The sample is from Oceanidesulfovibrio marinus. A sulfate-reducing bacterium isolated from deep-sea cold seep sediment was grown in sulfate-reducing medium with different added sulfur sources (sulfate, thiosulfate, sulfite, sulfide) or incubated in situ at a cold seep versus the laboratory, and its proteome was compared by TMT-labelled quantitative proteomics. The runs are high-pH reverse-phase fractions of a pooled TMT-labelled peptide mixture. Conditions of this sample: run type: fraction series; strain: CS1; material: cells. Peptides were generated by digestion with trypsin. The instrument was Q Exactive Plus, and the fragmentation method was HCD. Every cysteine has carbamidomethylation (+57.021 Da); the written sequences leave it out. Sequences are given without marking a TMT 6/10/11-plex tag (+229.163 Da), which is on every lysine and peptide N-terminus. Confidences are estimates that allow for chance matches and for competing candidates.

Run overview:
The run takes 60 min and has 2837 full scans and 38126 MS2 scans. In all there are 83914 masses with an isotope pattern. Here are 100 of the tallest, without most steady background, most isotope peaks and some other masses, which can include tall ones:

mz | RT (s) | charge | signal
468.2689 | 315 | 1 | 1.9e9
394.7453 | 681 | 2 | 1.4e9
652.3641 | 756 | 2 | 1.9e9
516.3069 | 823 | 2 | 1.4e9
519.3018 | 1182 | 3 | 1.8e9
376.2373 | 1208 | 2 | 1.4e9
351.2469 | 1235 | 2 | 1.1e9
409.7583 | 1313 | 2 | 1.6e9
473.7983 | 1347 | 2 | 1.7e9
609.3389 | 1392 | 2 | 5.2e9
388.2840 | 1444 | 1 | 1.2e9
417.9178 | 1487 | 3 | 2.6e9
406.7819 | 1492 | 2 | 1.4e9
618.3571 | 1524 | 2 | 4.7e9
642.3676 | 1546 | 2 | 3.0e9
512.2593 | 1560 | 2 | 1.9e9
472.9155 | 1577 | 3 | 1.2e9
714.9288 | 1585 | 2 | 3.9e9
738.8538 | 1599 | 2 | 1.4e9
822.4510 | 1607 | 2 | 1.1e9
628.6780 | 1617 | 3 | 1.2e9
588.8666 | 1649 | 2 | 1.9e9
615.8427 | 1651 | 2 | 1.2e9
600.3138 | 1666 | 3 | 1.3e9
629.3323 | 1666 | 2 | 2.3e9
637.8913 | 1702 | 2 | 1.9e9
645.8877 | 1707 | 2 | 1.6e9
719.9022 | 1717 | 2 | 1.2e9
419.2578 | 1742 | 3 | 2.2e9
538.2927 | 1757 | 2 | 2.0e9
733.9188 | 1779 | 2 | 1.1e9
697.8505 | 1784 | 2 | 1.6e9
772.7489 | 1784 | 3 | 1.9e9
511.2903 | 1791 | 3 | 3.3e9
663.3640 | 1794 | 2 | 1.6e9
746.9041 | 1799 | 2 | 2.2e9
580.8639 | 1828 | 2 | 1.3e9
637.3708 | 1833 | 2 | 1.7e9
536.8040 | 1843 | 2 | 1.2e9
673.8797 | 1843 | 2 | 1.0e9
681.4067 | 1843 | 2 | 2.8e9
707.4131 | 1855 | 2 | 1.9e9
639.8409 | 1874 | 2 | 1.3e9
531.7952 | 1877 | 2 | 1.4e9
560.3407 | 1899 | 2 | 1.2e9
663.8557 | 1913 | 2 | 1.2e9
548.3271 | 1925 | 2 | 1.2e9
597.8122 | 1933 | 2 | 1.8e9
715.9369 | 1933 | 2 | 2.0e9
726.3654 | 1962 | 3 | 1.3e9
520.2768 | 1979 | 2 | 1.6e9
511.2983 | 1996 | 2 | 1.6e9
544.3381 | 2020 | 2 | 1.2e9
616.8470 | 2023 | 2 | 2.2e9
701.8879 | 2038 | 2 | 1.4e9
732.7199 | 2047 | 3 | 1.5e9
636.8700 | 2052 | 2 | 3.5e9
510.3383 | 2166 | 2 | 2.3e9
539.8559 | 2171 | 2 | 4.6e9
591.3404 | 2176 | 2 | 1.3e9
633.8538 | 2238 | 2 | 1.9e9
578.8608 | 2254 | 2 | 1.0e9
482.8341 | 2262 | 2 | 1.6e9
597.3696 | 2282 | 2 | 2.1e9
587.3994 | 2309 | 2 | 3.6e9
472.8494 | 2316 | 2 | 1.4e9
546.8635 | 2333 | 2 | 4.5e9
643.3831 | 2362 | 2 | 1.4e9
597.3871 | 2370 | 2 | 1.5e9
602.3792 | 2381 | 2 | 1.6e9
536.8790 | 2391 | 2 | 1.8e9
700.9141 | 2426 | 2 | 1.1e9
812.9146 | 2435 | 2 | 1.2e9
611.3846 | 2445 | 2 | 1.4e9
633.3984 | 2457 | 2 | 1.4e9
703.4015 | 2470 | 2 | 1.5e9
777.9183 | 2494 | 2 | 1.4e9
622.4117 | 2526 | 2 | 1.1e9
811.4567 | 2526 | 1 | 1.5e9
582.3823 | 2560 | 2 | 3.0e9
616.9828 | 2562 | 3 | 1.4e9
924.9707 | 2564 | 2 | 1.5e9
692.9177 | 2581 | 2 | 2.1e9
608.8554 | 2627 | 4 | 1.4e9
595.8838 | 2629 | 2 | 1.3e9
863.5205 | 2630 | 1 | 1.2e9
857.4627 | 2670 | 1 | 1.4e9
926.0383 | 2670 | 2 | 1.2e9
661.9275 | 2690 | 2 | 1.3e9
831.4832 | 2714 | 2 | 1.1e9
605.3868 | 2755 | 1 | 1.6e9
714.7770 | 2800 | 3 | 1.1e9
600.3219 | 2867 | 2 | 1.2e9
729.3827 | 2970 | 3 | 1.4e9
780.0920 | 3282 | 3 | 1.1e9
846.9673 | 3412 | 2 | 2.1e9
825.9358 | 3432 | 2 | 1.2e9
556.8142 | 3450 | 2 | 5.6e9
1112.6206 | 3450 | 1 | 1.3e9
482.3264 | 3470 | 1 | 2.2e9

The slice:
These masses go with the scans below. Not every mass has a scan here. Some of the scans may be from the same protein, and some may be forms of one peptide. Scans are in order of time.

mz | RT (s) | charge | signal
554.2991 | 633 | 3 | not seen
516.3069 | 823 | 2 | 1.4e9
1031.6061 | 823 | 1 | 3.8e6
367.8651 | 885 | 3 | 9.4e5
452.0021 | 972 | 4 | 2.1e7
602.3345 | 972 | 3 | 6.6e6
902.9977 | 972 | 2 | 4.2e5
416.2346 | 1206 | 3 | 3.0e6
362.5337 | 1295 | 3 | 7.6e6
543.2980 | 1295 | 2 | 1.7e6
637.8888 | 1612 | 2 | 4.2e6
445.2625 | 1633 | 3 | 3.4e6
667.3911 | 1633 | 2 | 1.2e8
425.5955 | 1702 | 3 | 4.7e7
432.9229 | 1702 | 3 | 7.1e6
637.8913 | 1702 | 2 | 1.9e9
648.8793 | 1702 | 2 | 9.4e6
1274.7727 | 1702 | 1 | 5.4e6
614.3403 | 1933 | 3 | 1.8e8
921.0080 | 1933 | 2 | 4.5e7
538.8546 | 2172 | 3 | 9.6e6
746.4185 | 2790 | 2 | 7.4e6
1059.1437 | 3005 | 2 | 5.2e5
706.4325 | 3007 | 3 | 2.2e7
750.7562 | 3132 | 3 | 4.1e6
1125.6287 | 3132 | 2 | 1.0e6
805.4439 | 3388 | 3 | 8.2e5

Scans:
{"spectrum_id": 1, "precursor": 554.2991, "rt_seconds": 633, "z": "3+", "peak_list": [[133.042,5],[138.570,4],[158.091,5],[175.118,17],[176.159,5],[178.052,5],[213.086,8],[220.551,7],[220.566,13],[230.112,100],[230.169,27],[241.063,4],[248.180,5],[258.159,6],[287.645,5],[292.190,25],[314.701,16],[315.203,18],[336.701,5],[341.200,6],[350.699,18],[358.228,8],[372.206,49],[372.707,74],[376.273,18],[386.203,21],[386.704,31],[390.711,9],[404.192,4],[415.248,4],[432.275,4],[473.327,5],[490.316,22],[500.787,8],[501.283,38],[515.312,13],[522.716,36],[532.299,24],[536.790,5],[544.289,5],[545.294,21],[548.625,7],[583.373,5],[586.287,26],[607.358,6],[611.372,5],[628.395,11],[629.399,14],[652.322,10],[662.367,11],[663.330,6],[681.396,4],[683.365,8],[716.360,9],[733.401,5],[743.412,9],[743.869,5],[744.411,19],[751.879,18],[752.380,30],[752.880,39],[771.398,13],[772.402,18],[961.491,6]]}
Suggested sequence: QGERPMAGDNK [0.90]
Protein: Chaperone protein DnaK (dnaK, A0A6P1ZEN0)
Identified fragments: y1 +K (376.273) | y2 +N (490.316) | y4 +GD (662.367) | y5 +A (733.401) | y7 +PM (961.491) | b1 +Q (358.228) | b2 +G (415.248) | b3 +E (544.289) | b4 2+ +R (350.699) | b9 2+ (586.287) | b4-NH3 (683.365) | b5-NH3 2+ (390.711) | p-NH3 3+ (548.625) | whole tag (230.169)

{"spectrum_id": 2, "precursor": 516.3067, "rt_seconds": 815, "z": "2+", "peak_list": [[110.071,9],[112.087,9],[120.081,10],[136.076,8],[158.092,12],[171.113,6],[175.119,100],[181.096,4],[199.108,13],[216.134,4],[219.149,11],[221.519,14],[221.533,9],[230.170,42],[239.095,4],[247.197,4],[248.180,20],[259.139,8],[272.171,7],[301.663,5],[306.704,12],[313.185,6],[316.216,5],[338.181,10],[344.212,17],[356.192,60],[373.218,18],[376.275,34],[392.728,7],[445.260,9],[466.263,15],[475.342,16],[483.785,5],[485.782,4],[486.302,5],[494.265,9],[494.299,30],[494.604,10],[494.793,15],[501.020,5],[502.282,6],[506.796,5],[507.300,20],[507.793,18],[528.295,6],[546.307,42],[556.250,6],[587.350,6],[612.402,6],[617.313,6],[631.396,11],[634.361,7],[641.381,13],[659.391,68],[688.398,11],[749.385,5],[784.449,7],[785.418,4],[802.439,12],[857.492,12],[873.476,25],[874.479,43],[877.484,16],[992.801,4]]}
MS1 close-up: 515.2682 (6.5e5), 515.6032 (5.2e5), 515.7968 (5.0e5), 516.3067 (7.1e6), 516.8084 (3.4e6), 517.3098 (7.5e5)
Suggested sequence: NTTIPTR [0.98]
Protein: Chaperone protein DnaK (dnaK, A0A6P1ZEN0)
Identified fragments: y1 +R (175.119) | y3 +PT (373.218) | y4 +I (486.302) | y5 +T (587.350) | y6 +T (688.398) | b1 +N (344.212) | b2 +T (445.260) | b3 +T (546.307) | b4 +I (659.391) | b6 +PT (857.492) | y1-NH3 (158.092) | y2-NH3 (259.139) | y3-NH3 (356.192) | b3-H2O (528.295) | b4-H2O (641.381) | a1 (316.216) | a4 (631.396) | p-H2O 2+ (507.300) | p-NH3 2+ (507.793) | internal PT-CO (171.113) | internal PT-H2O (181.096) | internal PT (199.108) | imm R-NH3 (112.087) | whole tag (230.170)

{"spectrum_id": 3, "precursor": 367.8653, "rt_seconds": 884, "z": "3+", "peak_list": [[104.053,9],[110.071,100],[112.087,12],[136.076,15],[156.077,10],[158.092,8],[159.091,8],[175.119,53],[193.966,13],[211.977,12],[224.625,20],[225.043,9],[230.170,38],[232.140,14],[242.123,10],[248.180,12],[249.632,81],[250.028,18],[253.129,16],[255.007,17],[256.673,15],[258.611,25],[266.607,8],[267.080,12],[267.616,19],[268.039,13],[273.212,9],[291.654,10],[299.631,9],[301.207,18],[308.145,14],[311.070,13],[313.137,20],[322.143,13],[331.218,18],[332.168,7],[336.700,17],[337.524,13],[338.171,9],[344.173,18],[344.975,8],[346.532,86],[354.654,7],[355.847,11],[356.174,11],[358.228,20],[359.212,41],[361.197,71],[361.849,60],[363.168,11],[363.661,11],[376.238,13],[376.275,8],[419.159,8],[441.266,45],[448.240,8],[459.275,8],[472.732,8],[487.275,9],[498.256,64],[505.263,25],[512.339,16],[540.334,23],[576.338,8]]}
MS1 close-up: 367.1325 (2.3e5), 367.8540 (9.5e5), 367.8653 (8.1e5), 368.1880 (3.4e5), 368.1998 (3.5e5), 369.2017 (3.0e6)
Suggested sequence: AM[+15.9949]GVHWR [0.99]
Protein: Helix-turn-helix transcriptional regulator (E8L03_15480, A0ABX6NHY1)
Identified fragments: y1 +R (175.119) | y2 +W (361.197) | y3 +H (498.256) | y3 2+ (249.632) | b1 +A (301.207) | b2 +M[+15.9949] (448.240) | b3 +G (505.263) | y1-NH3 (158.092) | y2-NH3 (344.173) | b3-CH4SO (441.266) | b4-CH4SO (540.334) | a1 (273.212) | p-CH4SO 3+ (346.532) | imm M (104.053) | imm H (110.071) | imm R-NH3 (112.087) | imm W (159.091) | whole tag (230.170)

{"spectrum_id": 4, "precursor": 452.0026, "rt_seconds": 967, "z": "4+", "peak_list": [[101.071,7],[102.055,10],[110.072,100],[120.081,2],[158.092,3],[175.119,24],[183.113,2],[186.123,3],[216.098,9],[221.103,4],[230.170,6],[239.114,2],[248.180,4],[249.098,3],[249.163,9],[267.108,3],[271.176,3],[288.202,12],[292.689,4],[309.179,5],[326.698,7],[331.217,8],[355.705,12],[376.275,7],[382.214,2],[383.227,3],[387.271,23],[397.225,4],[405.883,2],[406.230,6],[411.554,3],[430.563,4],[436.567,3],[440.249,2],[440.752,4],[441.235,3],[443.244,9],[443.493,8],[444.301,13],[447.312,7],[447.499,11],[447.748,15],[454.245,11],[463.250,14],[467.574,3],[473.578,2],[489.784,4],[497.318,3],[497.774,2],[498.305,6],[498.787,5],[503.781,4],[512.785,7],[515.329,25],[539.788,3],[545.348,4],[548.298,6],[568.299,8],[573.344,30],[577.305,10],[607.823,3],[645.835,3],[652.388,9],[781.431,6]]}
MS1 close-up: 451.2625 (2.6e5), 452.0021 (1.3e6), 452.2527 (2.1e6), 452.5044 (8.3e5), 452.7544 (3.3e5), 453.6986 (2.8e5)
Suggested sequence: TIEHTNVEHQVLR [0.99]
Protein: Helix-turn-helix transcriptional regulator (E8L03_15480, A0ABX6NHY1)
Identified fragments: y1 +R (175.119) | y2 +L (288.202) | y3 +V (387.271) | y4 +Q (515.329) | y5 +H (652.388) | y5 2+ (326.698) | y6 +E (781.431) | y7 2+ +V (440.752) | y8 2+ +N (497.774) | y9 2+ +T (548.298) | y10 3+ +H (411.554) | b1 +T (331.217) | b2 +I (444.301) | b3 +E (573.344) | b4 2+ +H (355.705) | b5 2+ +T (406.230) | b6 2+ +N (463.250) | b7 2+ +V (512.785) | b8 2+ +E (577.305) | b9 2+ +H (645.835) | b10 3+ +Q (473.578) | y1-NH3 (158.092) | y2-NH3 (271.176) | y4-H2O (497.318) | y4-NH3 (498.305) | y6-H2O 2+ (382.214) | y9-NH3 2+ (539.788) | y10-H2O 2+ (607.823) | b5-H2O 2+ (397.225) | b6-H2O 2+ (454.245) | b7-H2O 2+ (503.781) | b8-H2O 2+ (568.299) | a3 (545.348) | p-H2O 4+ (447.499) | p-NH3 4+ (447.748) | internal TN (216.098) | internal HT-H2O (221.103) | internal HT (239.114) | internal EH-H2O (249.098) | internal EH (267.108) | imm Q (101.071) | imm E (102.055) | imm H (110.072) | whole tag (230.170)

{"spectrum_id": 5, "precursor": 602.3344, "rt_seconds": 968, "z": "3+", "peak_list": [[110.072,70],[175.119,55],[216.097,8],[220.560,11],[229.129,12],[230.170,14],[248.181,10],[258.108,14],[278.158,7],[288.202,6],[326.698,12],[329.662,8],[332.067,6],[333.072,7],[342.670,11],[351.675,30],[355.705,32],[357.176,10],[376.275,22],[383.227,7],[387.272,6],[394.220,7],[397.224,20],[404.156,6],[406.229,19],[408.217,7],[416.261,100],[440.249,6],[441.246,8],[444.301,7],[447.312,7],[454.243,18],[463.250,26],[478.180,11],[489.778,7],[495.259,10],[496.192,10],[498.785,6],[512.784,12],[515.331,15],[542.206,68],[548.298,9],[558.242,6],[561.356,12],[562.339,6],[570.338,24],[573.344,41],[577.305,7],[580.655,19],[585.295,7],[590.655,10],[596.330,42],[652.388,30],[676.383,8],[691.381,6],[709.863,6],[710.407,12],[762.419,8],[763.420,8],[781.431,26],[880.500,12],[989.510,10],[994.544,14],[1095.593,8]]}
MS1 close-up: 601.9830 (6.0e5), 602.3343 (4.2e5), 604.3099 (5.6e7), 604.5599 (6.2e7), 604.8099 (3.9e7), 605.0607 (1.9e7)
Same neutral mass as scan 4, in a different charge state and at about the same time. Shared peaks include that scan's y1, y2, y3, y4, y5, y5 2+, y6 and y9 2+.
Suggested sequence: TIEHTNVEHQVLR [0.99]
Protein: Helix-turn-helix transcriptional regulator (E8L03_15480, A0ABX6NHY1)
Identified fragments: y1 +R (175.119) | y2 +L (288.202) | y3 +V (387.272) | y4 +Q (515.331) | y5 +H (652.388) | y5 2+ (326.698) | y6 +E (781.431) | y7 +V (880.500) | y8 +N (994.544) | y9 +T (1095.593) | y9 2+ (548.298) | b2 +TI (444.301) | b3 +E (573.344) | b4 +H (710.407) | b4 2+ (355.705) | b5 2+ +T (406.229) | b6 2+ +N (463.250) | b7 2+ +V (512.784) | b8 2+ +E (577.305) | b10 2+ +HQ (709.863) | y6-H2O (763.420) | b5-H2O 2+ (397.224) | b6-H2O 2+ (454.243) | p-H2O 3+ (596.330) | internal TN (216.097) | imm H (110.072) | whole tag (230.170)

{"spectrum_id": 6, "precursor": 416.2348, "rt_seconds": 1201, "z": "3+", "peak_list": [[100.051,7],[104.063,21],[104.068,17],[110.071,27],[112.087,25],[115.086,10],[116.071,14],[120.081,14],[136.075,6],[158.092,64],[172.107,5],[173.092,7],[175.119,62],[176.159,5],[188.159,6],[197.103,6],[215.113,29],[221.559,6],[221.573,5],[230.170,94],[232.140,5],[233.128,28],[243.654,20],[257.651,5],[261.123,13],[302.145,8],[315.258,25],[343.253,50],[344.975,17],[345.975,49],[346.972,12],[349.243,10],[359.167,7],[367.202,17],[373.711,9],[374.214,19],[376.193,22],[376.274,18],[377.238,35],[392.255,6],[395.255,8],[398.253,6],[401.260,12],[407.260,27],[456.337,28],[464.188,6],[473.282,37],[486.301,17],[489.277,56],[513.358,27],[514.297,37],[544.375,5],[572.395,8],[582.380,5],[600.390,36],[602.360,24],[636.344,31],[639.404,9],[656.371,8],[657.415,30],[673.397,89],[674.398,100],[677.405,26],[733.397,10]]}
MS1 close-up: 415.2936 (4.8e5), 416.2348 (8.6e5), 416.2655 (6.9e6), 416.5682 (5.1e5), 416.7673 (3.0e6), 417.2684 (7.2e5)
Suggested sequence: FHPYVQAR [0.99]
Protein: CDP-glycerol--poly(Glycerophosphate) glycerophosphotransferase (E8L03_01315, A0ABX6NAN5)
Identified fragments: y1 +R (175.119) | y3 +QA (374.214) | y4 +V (473.282) | y5 +Y (636.344) | y6 +P (733.397) | y6 2+ (367.202) | b1 +F (377.238) | b2 +H (514.297) | b2 2+ (257.651) | y1-NH3 (158.092) | a1 (349.243) | a2 (486.301) | imm H (110.071) | imm R-NH3 (112.087) | imm F (120.081) | imm Y (136.075) | whole tag (230.170)

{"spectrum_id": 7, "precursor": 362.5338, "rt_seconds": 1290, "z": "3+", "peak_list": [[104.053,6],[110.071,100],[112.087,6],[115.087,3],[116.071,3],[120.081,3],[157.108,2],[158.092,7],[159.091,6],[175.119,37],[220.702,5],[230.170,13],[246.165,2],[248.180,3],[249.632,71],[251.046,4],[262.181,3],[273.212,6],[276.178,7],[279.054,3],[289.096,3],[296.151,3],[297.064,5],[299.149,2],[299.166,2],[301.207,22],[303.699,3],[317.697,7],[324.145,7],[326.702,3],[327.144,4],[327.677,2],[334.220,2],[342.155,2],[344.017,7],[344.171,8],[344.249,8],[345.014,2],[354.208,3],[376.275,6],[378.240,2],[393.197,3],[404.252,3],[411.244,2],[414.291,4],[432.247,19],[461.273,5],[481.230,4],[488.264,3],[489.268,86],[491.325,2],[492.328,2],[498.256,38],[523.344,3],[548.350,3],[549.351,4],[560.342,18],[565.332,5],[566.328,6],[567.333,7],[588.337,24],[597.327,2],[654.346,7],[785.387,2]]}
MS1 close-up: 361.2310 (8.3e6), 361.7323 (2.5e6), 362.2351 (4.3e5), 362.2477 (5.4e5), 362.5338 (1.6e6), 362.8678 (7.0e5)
Compared with scan 3, this peptide measures about 15.99 Da lighter. Recurring here: that scan's b1, y1, y3 and y3 2+. Shifted by that mass: that scan's b2 to 432.247, b3 to 489.268.
Suggested sequence: AMGVHWR [0.99]
Protein: Helix-turn-helix transcriptional regulator (E8L03_15480, A0ABX6NHY1)
Identified fragments: y1 +R (175.119) | y3 +HW (498.256) | y3 2+ (249.632) | y4 +V (597.327) | y4 2+ (299.166) | y5 +G (654.346) | y5 2+ (327.677) | y6 +M (785.387) | y6 2+ (393.197) | b1 +A (301.207) | b2 +M (432.247) | b3 +G (489.268) | b4 +V (588.337) | y1-H2O (157.108) | y1-NH3 (158.092) | y2-NH3 (344.171) | y3-NH3 (481.230) | a1 (273.212) | a2 (404.252) | a3 (461.273) | a4 (560.342) | internal HW-CO (296.151) | internal HW (324.145) | imm M (104.053) | imm H (110.071) | imm R-NH3 (112.087) | imm W (159.091) | whole tag (230.170)

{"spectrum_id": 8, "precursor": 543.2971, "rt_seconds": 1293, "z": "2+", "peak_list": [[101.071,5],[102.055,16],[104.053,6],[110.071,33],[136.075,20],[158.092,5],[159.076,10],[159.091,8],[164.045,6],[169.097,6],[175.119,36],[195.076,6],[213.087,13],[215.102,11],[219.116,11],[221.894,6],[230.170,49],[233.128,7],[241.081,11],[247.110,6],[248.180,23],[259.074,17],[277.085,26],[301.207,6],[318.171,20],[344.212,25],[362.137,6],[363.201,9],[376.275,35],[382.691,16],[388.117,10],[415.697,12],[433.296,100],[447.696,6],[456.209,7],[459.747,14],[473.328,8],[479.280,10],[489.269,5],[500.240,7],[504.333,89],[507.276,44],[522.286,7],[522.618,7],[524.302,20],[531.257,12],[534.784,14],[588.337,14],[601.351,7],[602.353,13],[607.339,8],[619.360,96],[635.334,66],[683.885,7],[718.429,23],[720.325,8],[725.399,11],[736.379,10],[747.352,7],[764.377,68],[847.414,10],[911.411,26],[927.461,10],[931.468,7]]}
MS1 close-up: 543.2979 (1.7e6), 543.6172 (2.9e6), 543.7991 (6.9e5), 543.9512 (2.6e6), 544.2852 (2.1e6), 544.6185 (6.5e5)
The same neutral mass as scan 7, in a different charge state and at about the same time. Recurring here: that scan's b1, b3, b4 and y1.
Suggested sequence: AMGVHWR [0.90]
Protein: Helix-turn-helix transcriptional regulator (E8L03_15480, A0ABX6NHY1)
Identified fragments: y1 +R (175.119) | b1 +A (301.207) | b3 +MG (489.269) | b4 +V (588.337) | b5 +H (725.399) | b5 2+ (363.201) | y1-NH3 (158.092) | p-NH3 2+ (534.784) | imm M (104.053) | imm H (110.071) | imm W (159.091) | whole tag (230.170)
Further peaks fit a co-eluting peptide: NYQEM[+15.9949]VDAGK, 3+, precursor 543.62. Ions: y1 (376.275) | y2 (433.296) | y3 (504.333) | b2 (507.276) | y4 (619.360) | b3 (635.334) | y5 (718.429) | b4 (764.377) | b5 (911.411)

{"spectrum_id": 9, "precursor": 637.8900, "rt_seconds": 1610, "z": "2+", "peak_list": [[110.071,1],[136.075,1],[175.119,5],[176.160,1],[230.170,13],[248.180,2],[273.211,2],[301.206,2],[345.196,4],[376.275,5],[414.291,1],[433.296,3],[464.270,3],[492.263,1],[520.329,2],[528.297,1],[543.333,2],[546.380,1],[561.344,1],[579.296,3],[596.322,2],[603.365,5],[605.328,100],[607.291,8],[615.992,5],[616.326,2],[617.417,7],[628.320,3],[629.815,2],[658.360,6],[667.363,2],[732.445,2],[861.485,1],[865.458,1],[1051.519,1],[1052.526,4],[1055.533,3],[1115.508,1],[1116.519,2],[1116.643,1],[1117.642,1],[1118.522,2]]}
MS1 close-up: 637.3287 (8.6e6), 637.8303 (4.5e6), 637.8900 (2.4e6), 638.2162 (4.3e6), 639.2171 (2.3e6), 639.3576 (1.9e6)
Suggested sequence: AIEDAGLK [0.90]
Protein: Chaperone protein DnaK (dnaK, A0A6P1ZEN0)
Identified fragments: y1 +K (376.275) | y3 +GL (546.380) | y4 +A (617.417) | y5 +D (732.445) | y6 +E (861.485) | b1 +A (301.206) | b2 +I (414.291) | b3 +E (543.333) | b4 +D (658.360) | a1 (273.211) | whole tag (230.170)

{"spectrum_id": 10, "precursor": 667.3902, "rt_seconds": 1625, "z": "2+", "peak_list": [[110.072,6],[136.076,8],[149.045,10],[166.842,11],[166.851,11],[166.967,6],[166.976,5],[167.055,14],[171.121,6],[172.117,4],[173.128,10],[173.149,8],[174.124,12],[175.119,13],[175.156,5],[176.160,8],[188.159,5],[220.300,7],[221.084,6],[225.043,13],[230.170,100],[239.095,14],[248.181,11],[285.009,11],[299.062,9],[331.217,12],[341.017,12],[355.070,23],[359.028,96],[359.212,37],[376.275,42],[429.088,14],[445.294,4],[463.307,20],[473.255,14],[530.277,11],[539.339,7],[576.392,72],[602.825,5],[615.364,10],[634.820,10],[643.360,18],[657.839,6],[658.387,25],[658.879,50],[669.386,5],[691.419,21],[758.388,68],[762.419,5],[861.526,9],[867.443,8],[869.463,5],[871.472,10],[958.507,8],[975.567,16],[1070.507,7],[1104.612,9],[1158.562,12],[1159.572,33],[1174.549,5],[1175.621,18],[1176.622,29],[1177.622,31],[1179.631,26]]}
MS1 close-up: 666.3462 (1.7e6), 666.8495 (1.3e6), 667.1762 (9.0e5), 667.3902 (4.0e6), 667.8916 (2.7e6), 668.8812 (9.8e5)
Suggested sequence: ENGIDLSK [0.99]
Protein: Chaperone protein DnaK (dnaK, A0A6P1ZEN0)
Identified fragments: y1 +K (376.275) | y2 +S (463.307) | y3 +L (576.392) | y4 +D (691.419) | y6 +GI (861.526) | y7 +N (975.567) | b1 +E (359.212) | b2 +N (473.255) | b3 +G (530.277) | b4 +I (643.360) | b5 +D (758.388) | b6 +L (871.472) | b7 +S (958.507) | y2-H2O (445.294) | a1 (331.217) | a4 (615.364) | p-H2O 2+ (658.387) | p-NH3 2+ (658.879) | whole tag (230.170)

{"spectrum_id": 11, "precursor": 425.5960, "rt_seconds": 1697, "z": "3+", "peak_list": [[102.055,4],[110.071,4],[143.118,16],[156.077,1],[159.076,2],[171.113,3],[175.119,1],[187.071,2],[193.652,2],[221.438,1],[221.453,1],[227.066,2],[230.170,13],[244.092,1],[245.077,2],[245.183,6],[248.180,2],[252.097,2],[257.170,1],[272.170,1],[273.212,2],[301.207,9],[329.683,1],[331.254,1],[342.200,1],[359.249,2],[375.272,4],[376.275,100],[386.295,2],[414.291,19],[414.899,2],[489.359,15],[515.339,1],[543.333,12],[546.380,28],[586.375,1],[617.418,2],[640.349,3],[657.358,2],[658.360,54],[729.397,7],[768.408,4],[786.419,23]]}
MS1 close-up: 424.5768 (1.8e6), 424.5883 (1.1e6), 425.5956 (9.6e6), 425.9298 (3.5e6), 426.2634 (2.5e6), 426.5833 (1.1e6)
The same neutral mass as scan 9, at another charge. The peaks in common include that scan's b1, b2, b3, b4, y1, y3 and y4.
Suggested sequence: AIEDAGLK [0.99]
Protein: Chaperone protein DnaK (dnaK, A0A6P1ZEN0)
Identified fragments: y1 +K (376.275) | y2 +L (489.359) | y2 2+ (245.183) | y3 +G (546.380) | y4 +A (617.418) | b1 +A (301.207) | b2 +I (414.291) | b3 +E (543.333) | b4 +D (658.360) | b5 +A (729.397) | b6 +G (786.419) | y1-NH3 (359.249) | b4-H2O (640.349) | b6-H2O (768.408) | a1 (273.212) | a2 (386.295) | a3 (515.339) | internal GL-CO (143.118) | internal DA-CO (159.076) | internal GL (171.113) | internal DA (187.071) | internal ED-H2O (227.066) | internal DAG (244.092) | internal ED (245.077) | imm E (102.055) | whole tag (230.170)

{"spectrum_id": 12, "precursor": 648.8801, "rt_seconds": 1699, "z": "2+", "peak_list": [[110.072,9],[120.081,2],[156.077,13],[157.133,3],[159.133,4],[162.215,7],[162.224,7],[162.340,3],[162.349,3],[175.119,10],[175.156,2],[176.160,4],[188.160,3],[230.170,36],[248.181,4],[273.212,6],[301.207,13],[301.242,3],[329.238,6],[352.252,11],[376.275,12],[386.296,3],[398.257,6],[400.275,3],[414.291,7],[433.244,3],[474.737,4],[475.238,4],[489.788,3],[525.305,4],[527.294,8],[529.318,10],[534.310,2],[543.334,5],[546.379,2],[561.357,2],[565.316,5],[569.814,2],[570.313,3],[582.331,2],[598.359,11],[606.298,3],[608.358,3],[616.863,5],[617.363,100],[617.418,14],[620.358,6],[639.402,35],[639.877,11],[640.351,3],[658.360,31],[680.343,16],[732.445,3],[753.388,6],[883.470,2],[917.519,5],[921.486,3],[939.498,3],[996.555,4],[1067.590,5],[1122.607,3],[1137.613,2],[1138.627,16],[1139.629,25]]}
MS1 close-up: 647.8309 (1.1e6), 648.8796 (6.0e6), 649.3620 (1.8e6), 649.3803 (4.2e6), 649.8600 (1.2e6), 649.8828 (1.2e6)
Against scan 11, the neutral mass is about 21.98 Da heavier. Recurring here: that scan's b1, b2, y1, y3 and y4. Shifted by that mass: that scan's b3 to 565.316, b4 to 680.343.
Suggested sequence: AIEDAGLK with a sodium ion in place of a proton (+21.982 Da) (unlocalised) [0.90]
Protein: Chaperone protein DnaK (dnaK, A0A6P1ZEN0)
Identified fragments: y1 +K (376.275) | y3 +GL (546.379) | y4 +A (617.418) | y5 +D (732.445) | y6 +E[+21.9819] (883.470) | y7 +I (996.555) | b1 +A (301.207) | b2 +I (414.291) | b3 +E[+21.9819] (565.316) | b4 +D (680.343) | b7 +AGL (921.486) | a1 (273.212) | a2 (386.296) | p-H2O 2+ (639.877) | whole tag (230.170)

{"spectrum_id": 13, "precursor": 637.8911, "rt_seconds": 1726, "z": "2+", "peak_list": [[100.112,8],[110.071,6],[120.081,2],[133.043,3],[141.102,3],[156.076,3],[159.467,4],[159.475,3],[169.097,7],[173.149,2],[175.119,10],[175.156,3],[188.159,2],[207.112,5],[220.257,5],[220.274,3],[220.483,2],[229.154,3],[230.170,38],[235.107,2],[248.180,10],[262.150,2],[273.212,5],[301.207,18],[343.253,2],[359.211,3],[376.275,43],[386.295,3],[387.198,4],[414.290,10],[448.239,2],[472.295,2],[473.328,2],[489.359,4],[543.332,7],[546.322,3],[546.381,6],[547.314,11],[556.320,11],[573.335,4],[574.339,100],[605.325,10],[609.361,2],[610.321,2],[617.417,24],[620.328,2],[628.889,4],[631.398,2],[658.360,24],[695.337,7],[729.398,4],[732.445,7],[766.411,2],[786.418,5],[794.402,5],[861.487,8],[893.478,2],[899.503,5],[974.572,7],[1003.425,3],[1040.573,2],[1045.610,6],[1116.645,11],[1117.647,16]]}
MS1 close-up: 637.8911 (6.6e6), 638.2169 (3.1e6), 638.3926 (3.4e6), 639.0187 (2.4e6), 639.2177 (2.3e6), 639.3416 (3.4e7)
The same neutral mass as scan 11, at another charge and at about the same time. Recurring here: that scan's b3, b4, b5, b6, y1, y2, y3 and y4.
Suggested sequence: AIEDAGLK [0.99]
Protein: Chaperone protein DnaK (dnaK, A0A6P1ZEN0)
Identified fragments: y1 +K (376.275) | y2 +L (489.359) | y3 +G (546.381) | y4 +A (617.417) | y5 +D (732.445) | y6 +E (861.487) | y7 +I (974.572) | b1 +A (301.207) | b2 +I (414.290) | b3 +E (543.332) | b4 +D (658.360) | b5 +A (729.398) | b6 +G (786.418) | b7 +L (899.503) | a1 (273.212) | a2 (386.295) | p-H2O 2+ (628.889) | whole tag (230.170)

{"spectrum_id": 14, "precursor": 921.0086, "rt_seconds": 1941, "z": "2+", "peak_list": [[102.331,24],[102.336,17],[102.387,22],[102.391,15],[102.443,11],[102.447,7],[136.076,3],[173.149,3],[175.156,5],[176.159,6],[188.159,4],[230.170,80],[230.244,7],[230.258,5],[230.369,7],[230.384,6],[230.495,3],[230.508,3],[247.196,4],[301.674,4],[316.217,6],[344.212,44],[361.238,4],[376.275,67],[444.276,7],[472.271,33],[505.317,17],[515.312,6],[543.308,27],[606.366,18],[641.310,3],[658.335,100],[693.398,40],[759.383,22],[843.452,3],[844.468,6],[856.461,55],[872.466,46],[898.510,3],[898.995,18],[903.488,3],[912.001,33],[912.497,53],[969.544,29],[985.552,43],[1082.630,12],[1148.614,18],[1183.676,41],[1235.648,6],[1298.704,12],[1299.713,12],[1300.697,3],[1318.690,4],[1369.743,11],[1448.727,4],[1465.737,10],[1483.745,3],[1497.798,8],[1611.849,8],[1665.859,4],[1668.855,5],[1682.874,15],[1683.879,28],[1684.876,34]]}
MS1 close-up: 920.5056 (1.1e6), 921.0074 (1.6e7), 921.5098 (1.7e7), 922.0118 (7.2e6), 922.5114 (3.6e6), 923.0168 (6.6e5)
Suggested sequence: NQADTLIYSTEK [0.99]
Protein: Chaperone protein DnaK (dnaK, A0A6P1ZEN0)
Identified fragments: y1 +K (376.275) | y2 +E (505.317) | y3 +T (606.366) | y4 +S (693.398) | y5 +Y (856.461) | y6 +I (969.544) | y7 +L (1082.630) | y8 +T (1183.676) | y9 +D (1298.704) | y10 +A (1369.743) | y11 +Q (1497.798) | b1 +N (344.212) | b2 +Q (472.271) | b3 +A (543.308) | b4 +D (658.335) | b5 +T (759.383) | b6 +L (872.466) | b7 +I (985.552) | b8 +Y (1148.614) | b9 +S (1235.648) | b11 +TE (1465.737) | b4-NH3 (641.310) | b10-H2O (1318.690) | a1 (316.217) | a2 (444.276) | a3 (515.312) | a6 (844.468) | p-H2O 2+ (912.001) | p-NH3 2+ (912.497) | imm Y (136.076) | whole tag (230.170) | y9 M+1 (1299.713)

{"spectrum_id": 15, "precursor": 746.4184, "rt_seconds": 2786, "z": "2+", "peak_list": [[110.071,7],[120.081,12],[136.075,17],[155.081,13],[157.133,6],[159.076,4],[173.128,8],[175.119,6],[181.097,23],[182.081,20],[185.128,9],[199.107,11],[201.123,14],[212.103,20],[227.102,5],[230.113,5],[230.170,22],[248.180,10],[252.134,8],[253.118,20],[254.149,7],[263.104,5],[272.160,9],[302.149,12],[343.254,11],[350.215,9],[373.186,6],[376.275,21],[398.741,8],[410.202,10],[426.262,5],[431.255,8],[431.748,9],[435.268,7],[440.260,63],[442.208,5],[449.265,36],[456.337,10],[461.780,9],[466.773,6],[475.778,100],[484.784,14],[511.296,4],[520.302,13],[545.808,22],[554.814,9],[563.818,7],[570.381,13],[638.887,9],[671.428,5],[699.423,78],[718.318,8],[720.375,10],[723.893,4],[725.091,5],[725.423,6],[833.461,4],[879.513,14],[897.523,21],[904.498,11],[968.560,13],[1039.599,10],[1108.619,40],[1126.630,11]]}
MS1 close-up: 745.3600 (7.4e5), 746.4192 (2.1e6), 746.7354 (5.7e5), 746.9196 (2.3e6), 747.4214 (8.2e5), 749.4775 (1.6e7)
Suggested sequence: IINEPTAASLAY [0.99]
Protein: Chaperone protein DnaK (dnaK, A0A6P1ZEN0)
Identified fragments: y1 +Y (182.081) | y2 +A (253.118) | b1 +I (343.254) | b2 +I (456.337) | b3 +N (570.381) | b4 +E (699.423) | b6 +PT (897.523) | b7 +A (968.560) | b8 +A (1039.599) | b9 +S (1126.630) | b6-H2O (879.513) | b9-H2O (1108.619) | a4 (671.428) | internal AAS-H2O (212.103) | internal AAS (230.113) | internal ASL-H2O (254.149) | internal ASL (272.160) | imm Y (136.075) | whole tag (230.170)

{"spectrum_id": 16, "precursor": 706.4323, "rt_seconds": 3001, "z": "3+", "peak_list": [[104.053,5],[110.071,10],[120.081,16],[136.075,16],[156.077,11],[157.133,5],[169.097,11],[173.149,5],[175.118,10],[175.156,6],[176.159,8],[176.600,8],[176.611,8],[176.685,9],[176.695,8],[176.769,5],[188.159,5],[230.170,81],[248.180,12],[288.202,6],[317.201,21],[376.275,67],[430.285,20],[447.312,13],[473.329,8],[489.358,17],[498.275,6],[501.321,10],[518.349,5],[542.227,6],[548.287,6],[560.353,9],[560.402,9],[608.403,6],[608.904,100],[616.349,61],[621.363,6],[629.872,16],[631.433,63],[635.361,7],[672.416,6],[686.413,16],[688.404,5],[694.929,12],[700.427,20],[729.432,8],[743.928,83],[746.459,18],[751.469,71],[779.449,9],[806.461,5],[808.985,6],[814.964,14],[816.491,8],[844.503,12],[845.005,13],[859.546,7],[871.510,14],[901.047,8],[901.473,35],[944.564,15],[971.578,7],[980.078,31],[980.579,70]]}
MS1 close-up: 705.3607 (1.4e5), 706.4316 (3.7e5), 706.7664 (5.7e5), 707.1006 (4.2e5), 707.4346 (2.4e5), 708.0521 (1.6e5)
Suggested sequence: SIADLGDKLDAALK [0.99]
Protein: Chaperone protein DnaK (dnaK, A0A6P1ZEN0)
Identified fragments: y1 +K (376.275) | y2 +L (489.358) | y4 +AA (631.433) | y5 +D (746.459) | y6 +L (859.546) | y7 2+ +K (608.904) | y9 2+ +GD (694.929) | y10 2+ +L (751.469) | y11 2+ +D (808.985) | y12 2+ +A (844.503) | y13 2+ +I (901.047) | b1 +S (317.201) | b2 +I (430.285) | b3 +A (501.321) | b4 +D (616.349) | b5 +L (729.432) | b7 +GD (901.473) | b8 2+ +K (629.872) | b9 2+ +L (686.413) | b10 2+ +D (743.928) | b11 2+ +A (779.449) | b12 2+ +A (814.964) | b13 2+ +L (871.510) | b8-NH3 2+ (621.363) | a3 (473.329) | p-H2O 3+ (700.427) | whole tag (230.170) | y12 2+ M+1 (845.005)

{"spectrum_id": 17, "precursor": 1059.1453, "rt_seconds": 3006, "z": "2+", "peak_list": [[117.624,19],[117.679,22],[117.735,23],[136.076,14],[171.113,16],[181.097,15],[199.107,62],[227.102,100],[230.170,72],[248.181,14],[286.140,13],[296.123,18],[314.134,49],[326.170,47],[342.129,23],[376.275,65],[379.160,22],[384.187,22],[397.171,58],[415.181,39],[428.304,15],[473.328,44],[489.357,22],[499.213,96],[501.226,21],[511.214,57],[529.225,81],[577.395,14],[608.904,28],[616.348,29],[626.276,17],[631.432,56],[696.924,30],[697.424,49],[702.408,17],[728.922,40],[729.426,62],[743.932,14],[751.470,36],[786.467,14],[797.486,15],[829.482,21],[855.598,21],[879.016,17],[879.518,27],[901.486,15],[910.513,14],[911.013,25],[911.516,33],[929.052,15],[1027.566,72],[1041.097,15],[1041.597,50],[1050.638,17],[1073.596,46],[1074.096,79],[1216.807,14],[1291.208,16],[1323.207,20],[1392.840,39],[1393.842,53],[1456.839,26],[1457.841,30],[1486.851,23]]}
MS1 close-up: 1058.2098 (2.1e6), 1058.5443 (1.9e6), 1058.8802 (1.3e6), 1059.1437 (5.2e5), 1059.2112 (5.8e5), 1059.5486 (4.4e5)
Same neutral mass as scan 16, in a different charge state and at about the same time. The peaks in common include scan 16's b5, b7, b10 2+, y1, y2, y4, y7 2+ and y10 2+.
Suggested sequence: SIADLGDKLDAALK [0.99]
Protein: Chaperone protein DnaK (dnaK, A0A6P1ZEN0)
Identified fragments: y1 +K (376.275) | y2 +L (489.357) | y4 +AA (631.432) | y7 +KLD (1216.807) | y7 2+ (608.904) | y10 2+ +LGD (751.470) | b4 (616.348) | b5 +L (729.426) | b6 +G (786.467) | b7 +D (901.486) | b10 +KLD (1486.851) | b10 2+ (743.932) | a3 (473.328) | p-NH3 2+ (1050.638) | internal DLG (286.140) | whole tag (230.170)

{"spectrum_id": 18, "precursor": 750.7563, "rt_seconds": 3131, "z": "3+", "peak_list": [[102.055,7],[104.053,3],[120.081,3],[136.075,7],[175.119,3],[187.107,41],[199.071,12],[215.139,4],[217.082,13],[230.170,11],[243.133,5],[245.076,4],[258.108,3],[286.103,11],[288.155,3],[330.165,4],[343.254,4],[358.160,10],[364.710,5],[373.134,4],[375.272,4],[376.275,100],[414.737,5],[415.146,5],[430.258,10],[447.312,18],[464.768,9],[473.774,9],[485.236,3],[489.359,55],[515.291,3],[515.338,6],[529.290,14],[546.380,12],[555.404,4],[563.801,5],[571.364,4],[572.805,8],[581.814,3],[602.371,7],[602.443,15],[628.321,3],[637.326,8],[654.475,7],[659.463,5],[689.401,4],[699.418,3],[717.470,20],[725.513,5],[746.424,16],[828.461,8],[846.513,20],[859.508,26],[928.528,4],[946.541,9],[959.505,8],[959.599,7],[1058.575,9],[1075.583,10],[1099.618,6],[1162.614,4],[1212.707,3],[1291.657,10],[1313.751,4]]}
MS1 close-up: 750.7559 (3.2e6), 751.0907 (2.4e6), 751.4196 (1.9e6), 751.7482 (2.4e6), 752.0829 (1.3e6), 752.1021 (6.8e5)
Suggested sequence: ITASSGLSESEIEN[+0.9840]LIK [0.99]
Protein: Chaperone protein DnaK (dnaK, A0A6P1ZEN0)
Identified fragments: y1 +K (376.275) | y2 +I (489.359) | y3 +L (602.443) | y4 +N[+0.9840] (717.470) | y5 +E (846.513) | y6 +I (959.599) | b1 +I (343.254) | b3 +TA (515.338) | b4 +S (602.371) | b5 +S (689.401) | b6 +G (746.424) | b7 +L (859.508) | b8 +S (946.541) | b9 +E (1075.583) | b10 +S (1162.614) | b11 +E (1291.657) | b8-H2O (928.528) | internal SE-H2O (199.071) | internal EI-CO (215.139) | internal SE (217.082) | internal EI (243.133) | internal EN[+0.9840] (245.076) | internal LSE (330.165) | internal IEN[+0.9840] (358.160) | imm E (102.055) | whole tag (230.170)

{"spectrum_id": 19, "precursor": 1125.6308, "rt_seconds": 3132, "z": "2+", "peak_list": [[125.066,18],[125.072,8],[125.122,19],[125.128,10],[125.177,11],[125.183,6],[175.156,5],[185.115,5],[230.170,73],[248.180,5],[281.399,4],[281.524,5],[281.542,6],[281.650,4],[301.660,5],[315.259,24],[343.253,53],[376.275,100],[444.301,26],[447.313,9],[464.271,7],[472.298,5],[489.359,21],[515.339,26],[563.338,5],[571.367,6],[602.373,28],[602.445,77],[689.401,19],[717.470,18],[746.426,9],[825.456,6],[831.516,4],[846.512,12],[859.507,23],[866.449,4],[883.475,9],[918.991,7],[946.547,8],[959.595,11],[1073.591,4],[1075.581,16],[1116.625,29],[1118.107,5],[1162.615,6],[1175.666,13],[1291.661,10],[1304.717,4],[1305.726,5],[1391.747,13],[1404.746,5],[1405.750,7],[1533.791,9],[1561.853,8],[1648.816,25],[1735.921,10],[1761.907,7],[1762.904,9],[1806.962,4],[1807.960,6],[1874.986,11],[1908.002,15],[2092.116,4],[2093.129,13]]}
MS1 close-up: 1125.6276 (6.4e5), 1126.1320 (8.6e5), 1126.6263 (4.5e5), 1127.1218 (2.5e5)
Same neutral mass as scan 18, in a different charge state and at about the same time. Recurring here: scan 18's b10, b11, y1, y2, y3, y4, y5 and y6.
Suggested sequence: ITASSGLSESEIEN[+0.9840]LIK [0.99]
Protein: Chaperone protein DnaK (dnaK, A0A6P1ZEN0)
Identified fragments: y1 +K (376.275) | y2 +I (489.359) | y3 +L (602.445) | y4 +N[+0.9840] (717.470) | y5 +E (846.512) | y6 +I (959.595) | y8 +SE (1175.666) | y9 +E (1304.717) | y10 +S (1391.747) | y12 +GL (1561.853) | y14 +SS (1735.921) | y15 +A (1806.962) | y16 +T (1908.002) | b1 +I (343.253) | b2 +T (444.301) | b3 +A (515.339) | b4 +S (602.373) | b5 +S (689.401) | b6 +G (746.426) | b7 +L (859.507) | b8 +S (946.547) | b9 +E (1075.581) | b10 +S (1162.615) | b11 +E (1291.661) | b12 +I (1404.746) | b13 +E (1533.791) | b14 +N[+0.9840] (1648.816) | b15 +L (1761.907) | b16 +I (1874.986) | a1 (315.259) | a7 (831.516) | p-H2O 2+ (1116.625) | whole tag (230.170) | y9 M+1 (1305.726) | b12 M+1 (1405.750) | b15 M+1 (1762.904) | y15 M+1 (1807.960)

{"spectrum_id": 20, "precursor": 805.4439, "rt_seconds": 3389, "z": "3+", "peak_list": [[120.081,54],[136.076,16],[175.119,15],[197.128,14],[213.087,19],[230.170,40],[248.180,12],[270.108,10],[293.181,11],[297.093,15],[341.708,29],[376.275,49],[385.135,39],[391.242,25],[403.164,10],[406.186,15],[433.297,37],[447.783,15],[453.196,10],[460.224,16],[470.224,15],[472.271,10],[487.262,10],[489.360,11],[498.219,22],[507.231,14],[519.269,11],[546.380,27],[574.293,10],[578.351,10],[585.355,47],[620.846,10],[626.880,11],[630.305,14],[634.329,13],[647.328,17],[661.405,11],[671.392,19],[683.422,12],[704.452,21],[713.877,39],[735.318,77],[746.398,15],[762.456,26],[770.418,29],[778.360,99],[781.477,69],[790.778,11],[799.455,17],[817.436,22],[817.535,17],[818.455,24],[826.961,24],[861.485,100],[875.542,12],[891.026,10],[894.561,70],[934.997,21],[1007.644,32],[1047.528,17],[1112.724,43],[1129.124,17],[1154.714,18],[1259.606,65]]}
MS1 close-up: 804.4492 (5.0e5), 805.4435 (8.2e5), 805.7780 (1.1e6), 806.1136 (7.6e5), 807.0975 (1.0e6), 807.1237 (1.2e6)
Suggested sequence: QNLPVLLFPDTEAVQICAR picked at isotope +1 [0.99]
Protein: CDP-glycerol--poly(Glycerophosphate) glycerophosphotransferase (E8L03_01315, A0ABX6NAN5)
Identified fragments: y1 +R (175.119) | y3 +CA (406.186) | y4 +I (519.269) | y5 +Q (647.328) | y6 +V (746.398) | y7 +A (817.436) | y9 +TE (1047.528) | y11 +PD (1259.606) | y11 2+ (630.305) | b2 +QN (472.271) | b3 +L (585.355) | b5 +PV (781.477) | b6 +L (894.561) | b7 +L (1007.644) | b8 +F (1154.714) | imm F (120.081) | whole tag (230.170)

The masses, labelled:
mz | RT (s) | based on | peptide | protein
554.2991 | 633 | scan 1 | QGERPMAGDNK | dnaK
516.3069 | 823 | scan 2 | NTTIPTR | dnaK
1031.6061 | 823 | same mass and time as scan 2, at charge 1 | NTTIPTR | dnaK
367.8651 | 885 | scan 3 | AM[+15.9949]GVHWR | Helix-turn-helix transcriptional regulator (A0ABX6NHY1)
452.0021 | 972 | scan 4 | TIEHTNVEHQVLR | Helix-turn-helix transcriptional regulator (A0ABX6NHY1)
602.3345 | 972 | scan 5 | TIEHTNVEHQVLR | Helix-turn-helix transcriptional regulator (A0ABX6NHY1)
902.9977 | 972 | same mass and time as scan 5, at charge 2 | TIEHTNVEHQVLR | Helix-turn-helix transcriptional regulator (A0ABX6NHY1)
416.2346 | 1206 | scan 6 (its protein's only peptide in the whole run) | FHPYVQAR | CDP-glycerol--poly(Glycerophosphate) glycerophosphotransferase (A0ABX6NAN5) (rests on one peptide)
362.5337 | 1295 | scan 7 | AMGVHWR | Helix-turn-helix transcriptional regulator (A0ABX6NHY1)
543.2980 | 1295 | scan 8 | AMGVHWR | Helix-turn-helix transcriptional regulator (A0ABX6NHY1)
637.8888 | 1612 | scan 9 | AIEDAGLK | dnaK
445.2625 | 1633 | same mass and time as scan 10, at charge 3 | ENGIDLSK | dnaK
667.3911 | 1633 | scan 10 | ENGIDLSK | dnaK
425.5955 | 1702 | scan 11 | AIEDAGLK | dnaK
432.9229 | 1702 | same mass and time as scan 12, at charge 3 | AIEDAGLK + a sodium ion in place of a proton (+21.982 Da) (site open) | dnaK
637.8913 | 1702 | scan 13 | AIEDAGLK | dnaK
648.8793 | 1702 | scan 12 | AIEDAGLK, carrying a sodium ion in place of a proton (+21.982 Da) at an undetermined site | dnaK
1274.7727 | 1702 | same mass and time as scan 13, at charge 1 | AIEDAGLK | dnaK
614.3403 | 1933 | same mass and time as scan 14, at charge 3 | NQADTLIYSTEK | dnaK
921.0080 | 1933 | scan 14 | NQADTLIYSTEK | dnaK
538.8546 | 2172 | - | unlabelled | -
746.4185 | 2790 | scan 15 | IINEPTAASLAY | dnaK
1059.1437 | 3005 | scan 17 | SIADLGDKLDAALK | dnaK
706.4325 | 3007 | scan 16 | SIADLGDKLDAALK | dnaK
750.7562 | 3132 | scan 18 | ITASSGLSESEIEN[+0.9840]LIK | dnaK
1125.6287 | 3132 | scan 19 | ITASSGLSESEIEN[+0.9840]LIK | dnaK
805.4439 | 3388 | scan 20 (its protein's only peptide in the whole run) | QNLPVLLFPDTEAVQICAR picked at isotope +1 | CDP-glycerol--poly(Glycerophosphate) glycerophosphotransferase (A0ABX6NAN5) (rests on one peptide)

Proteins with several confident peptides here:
- Scans 1, 2, 9, 10, 11, 12, 13, 14, 15, 16, 17, 18 and 19: 8 peptides of Chaperone protein DnaK (dnaK, A0A6P1ZEN0). These scans cover residues 167-178, 241-248, 317-324, 409-415, 436-446, 495-511 and 531-556 of its 638 residues.
- Scans 3, 4, 5, 7 and 8: 2 peptides of Helix-turn-helix transcriptional regulator (E8L03_15480, A0ABX6NHY1). These scans cover residues 2-14 and 106-112 of its 116 residues.
- Scans 6 and 20: 2 peptides of CDP-glycerol--poly(Glycerophosphate) glycerophosphotransferase (E8L03_01315, A0ABX6NAN5). These scans cover residues 72-90 and 259-266 of its 414 residues.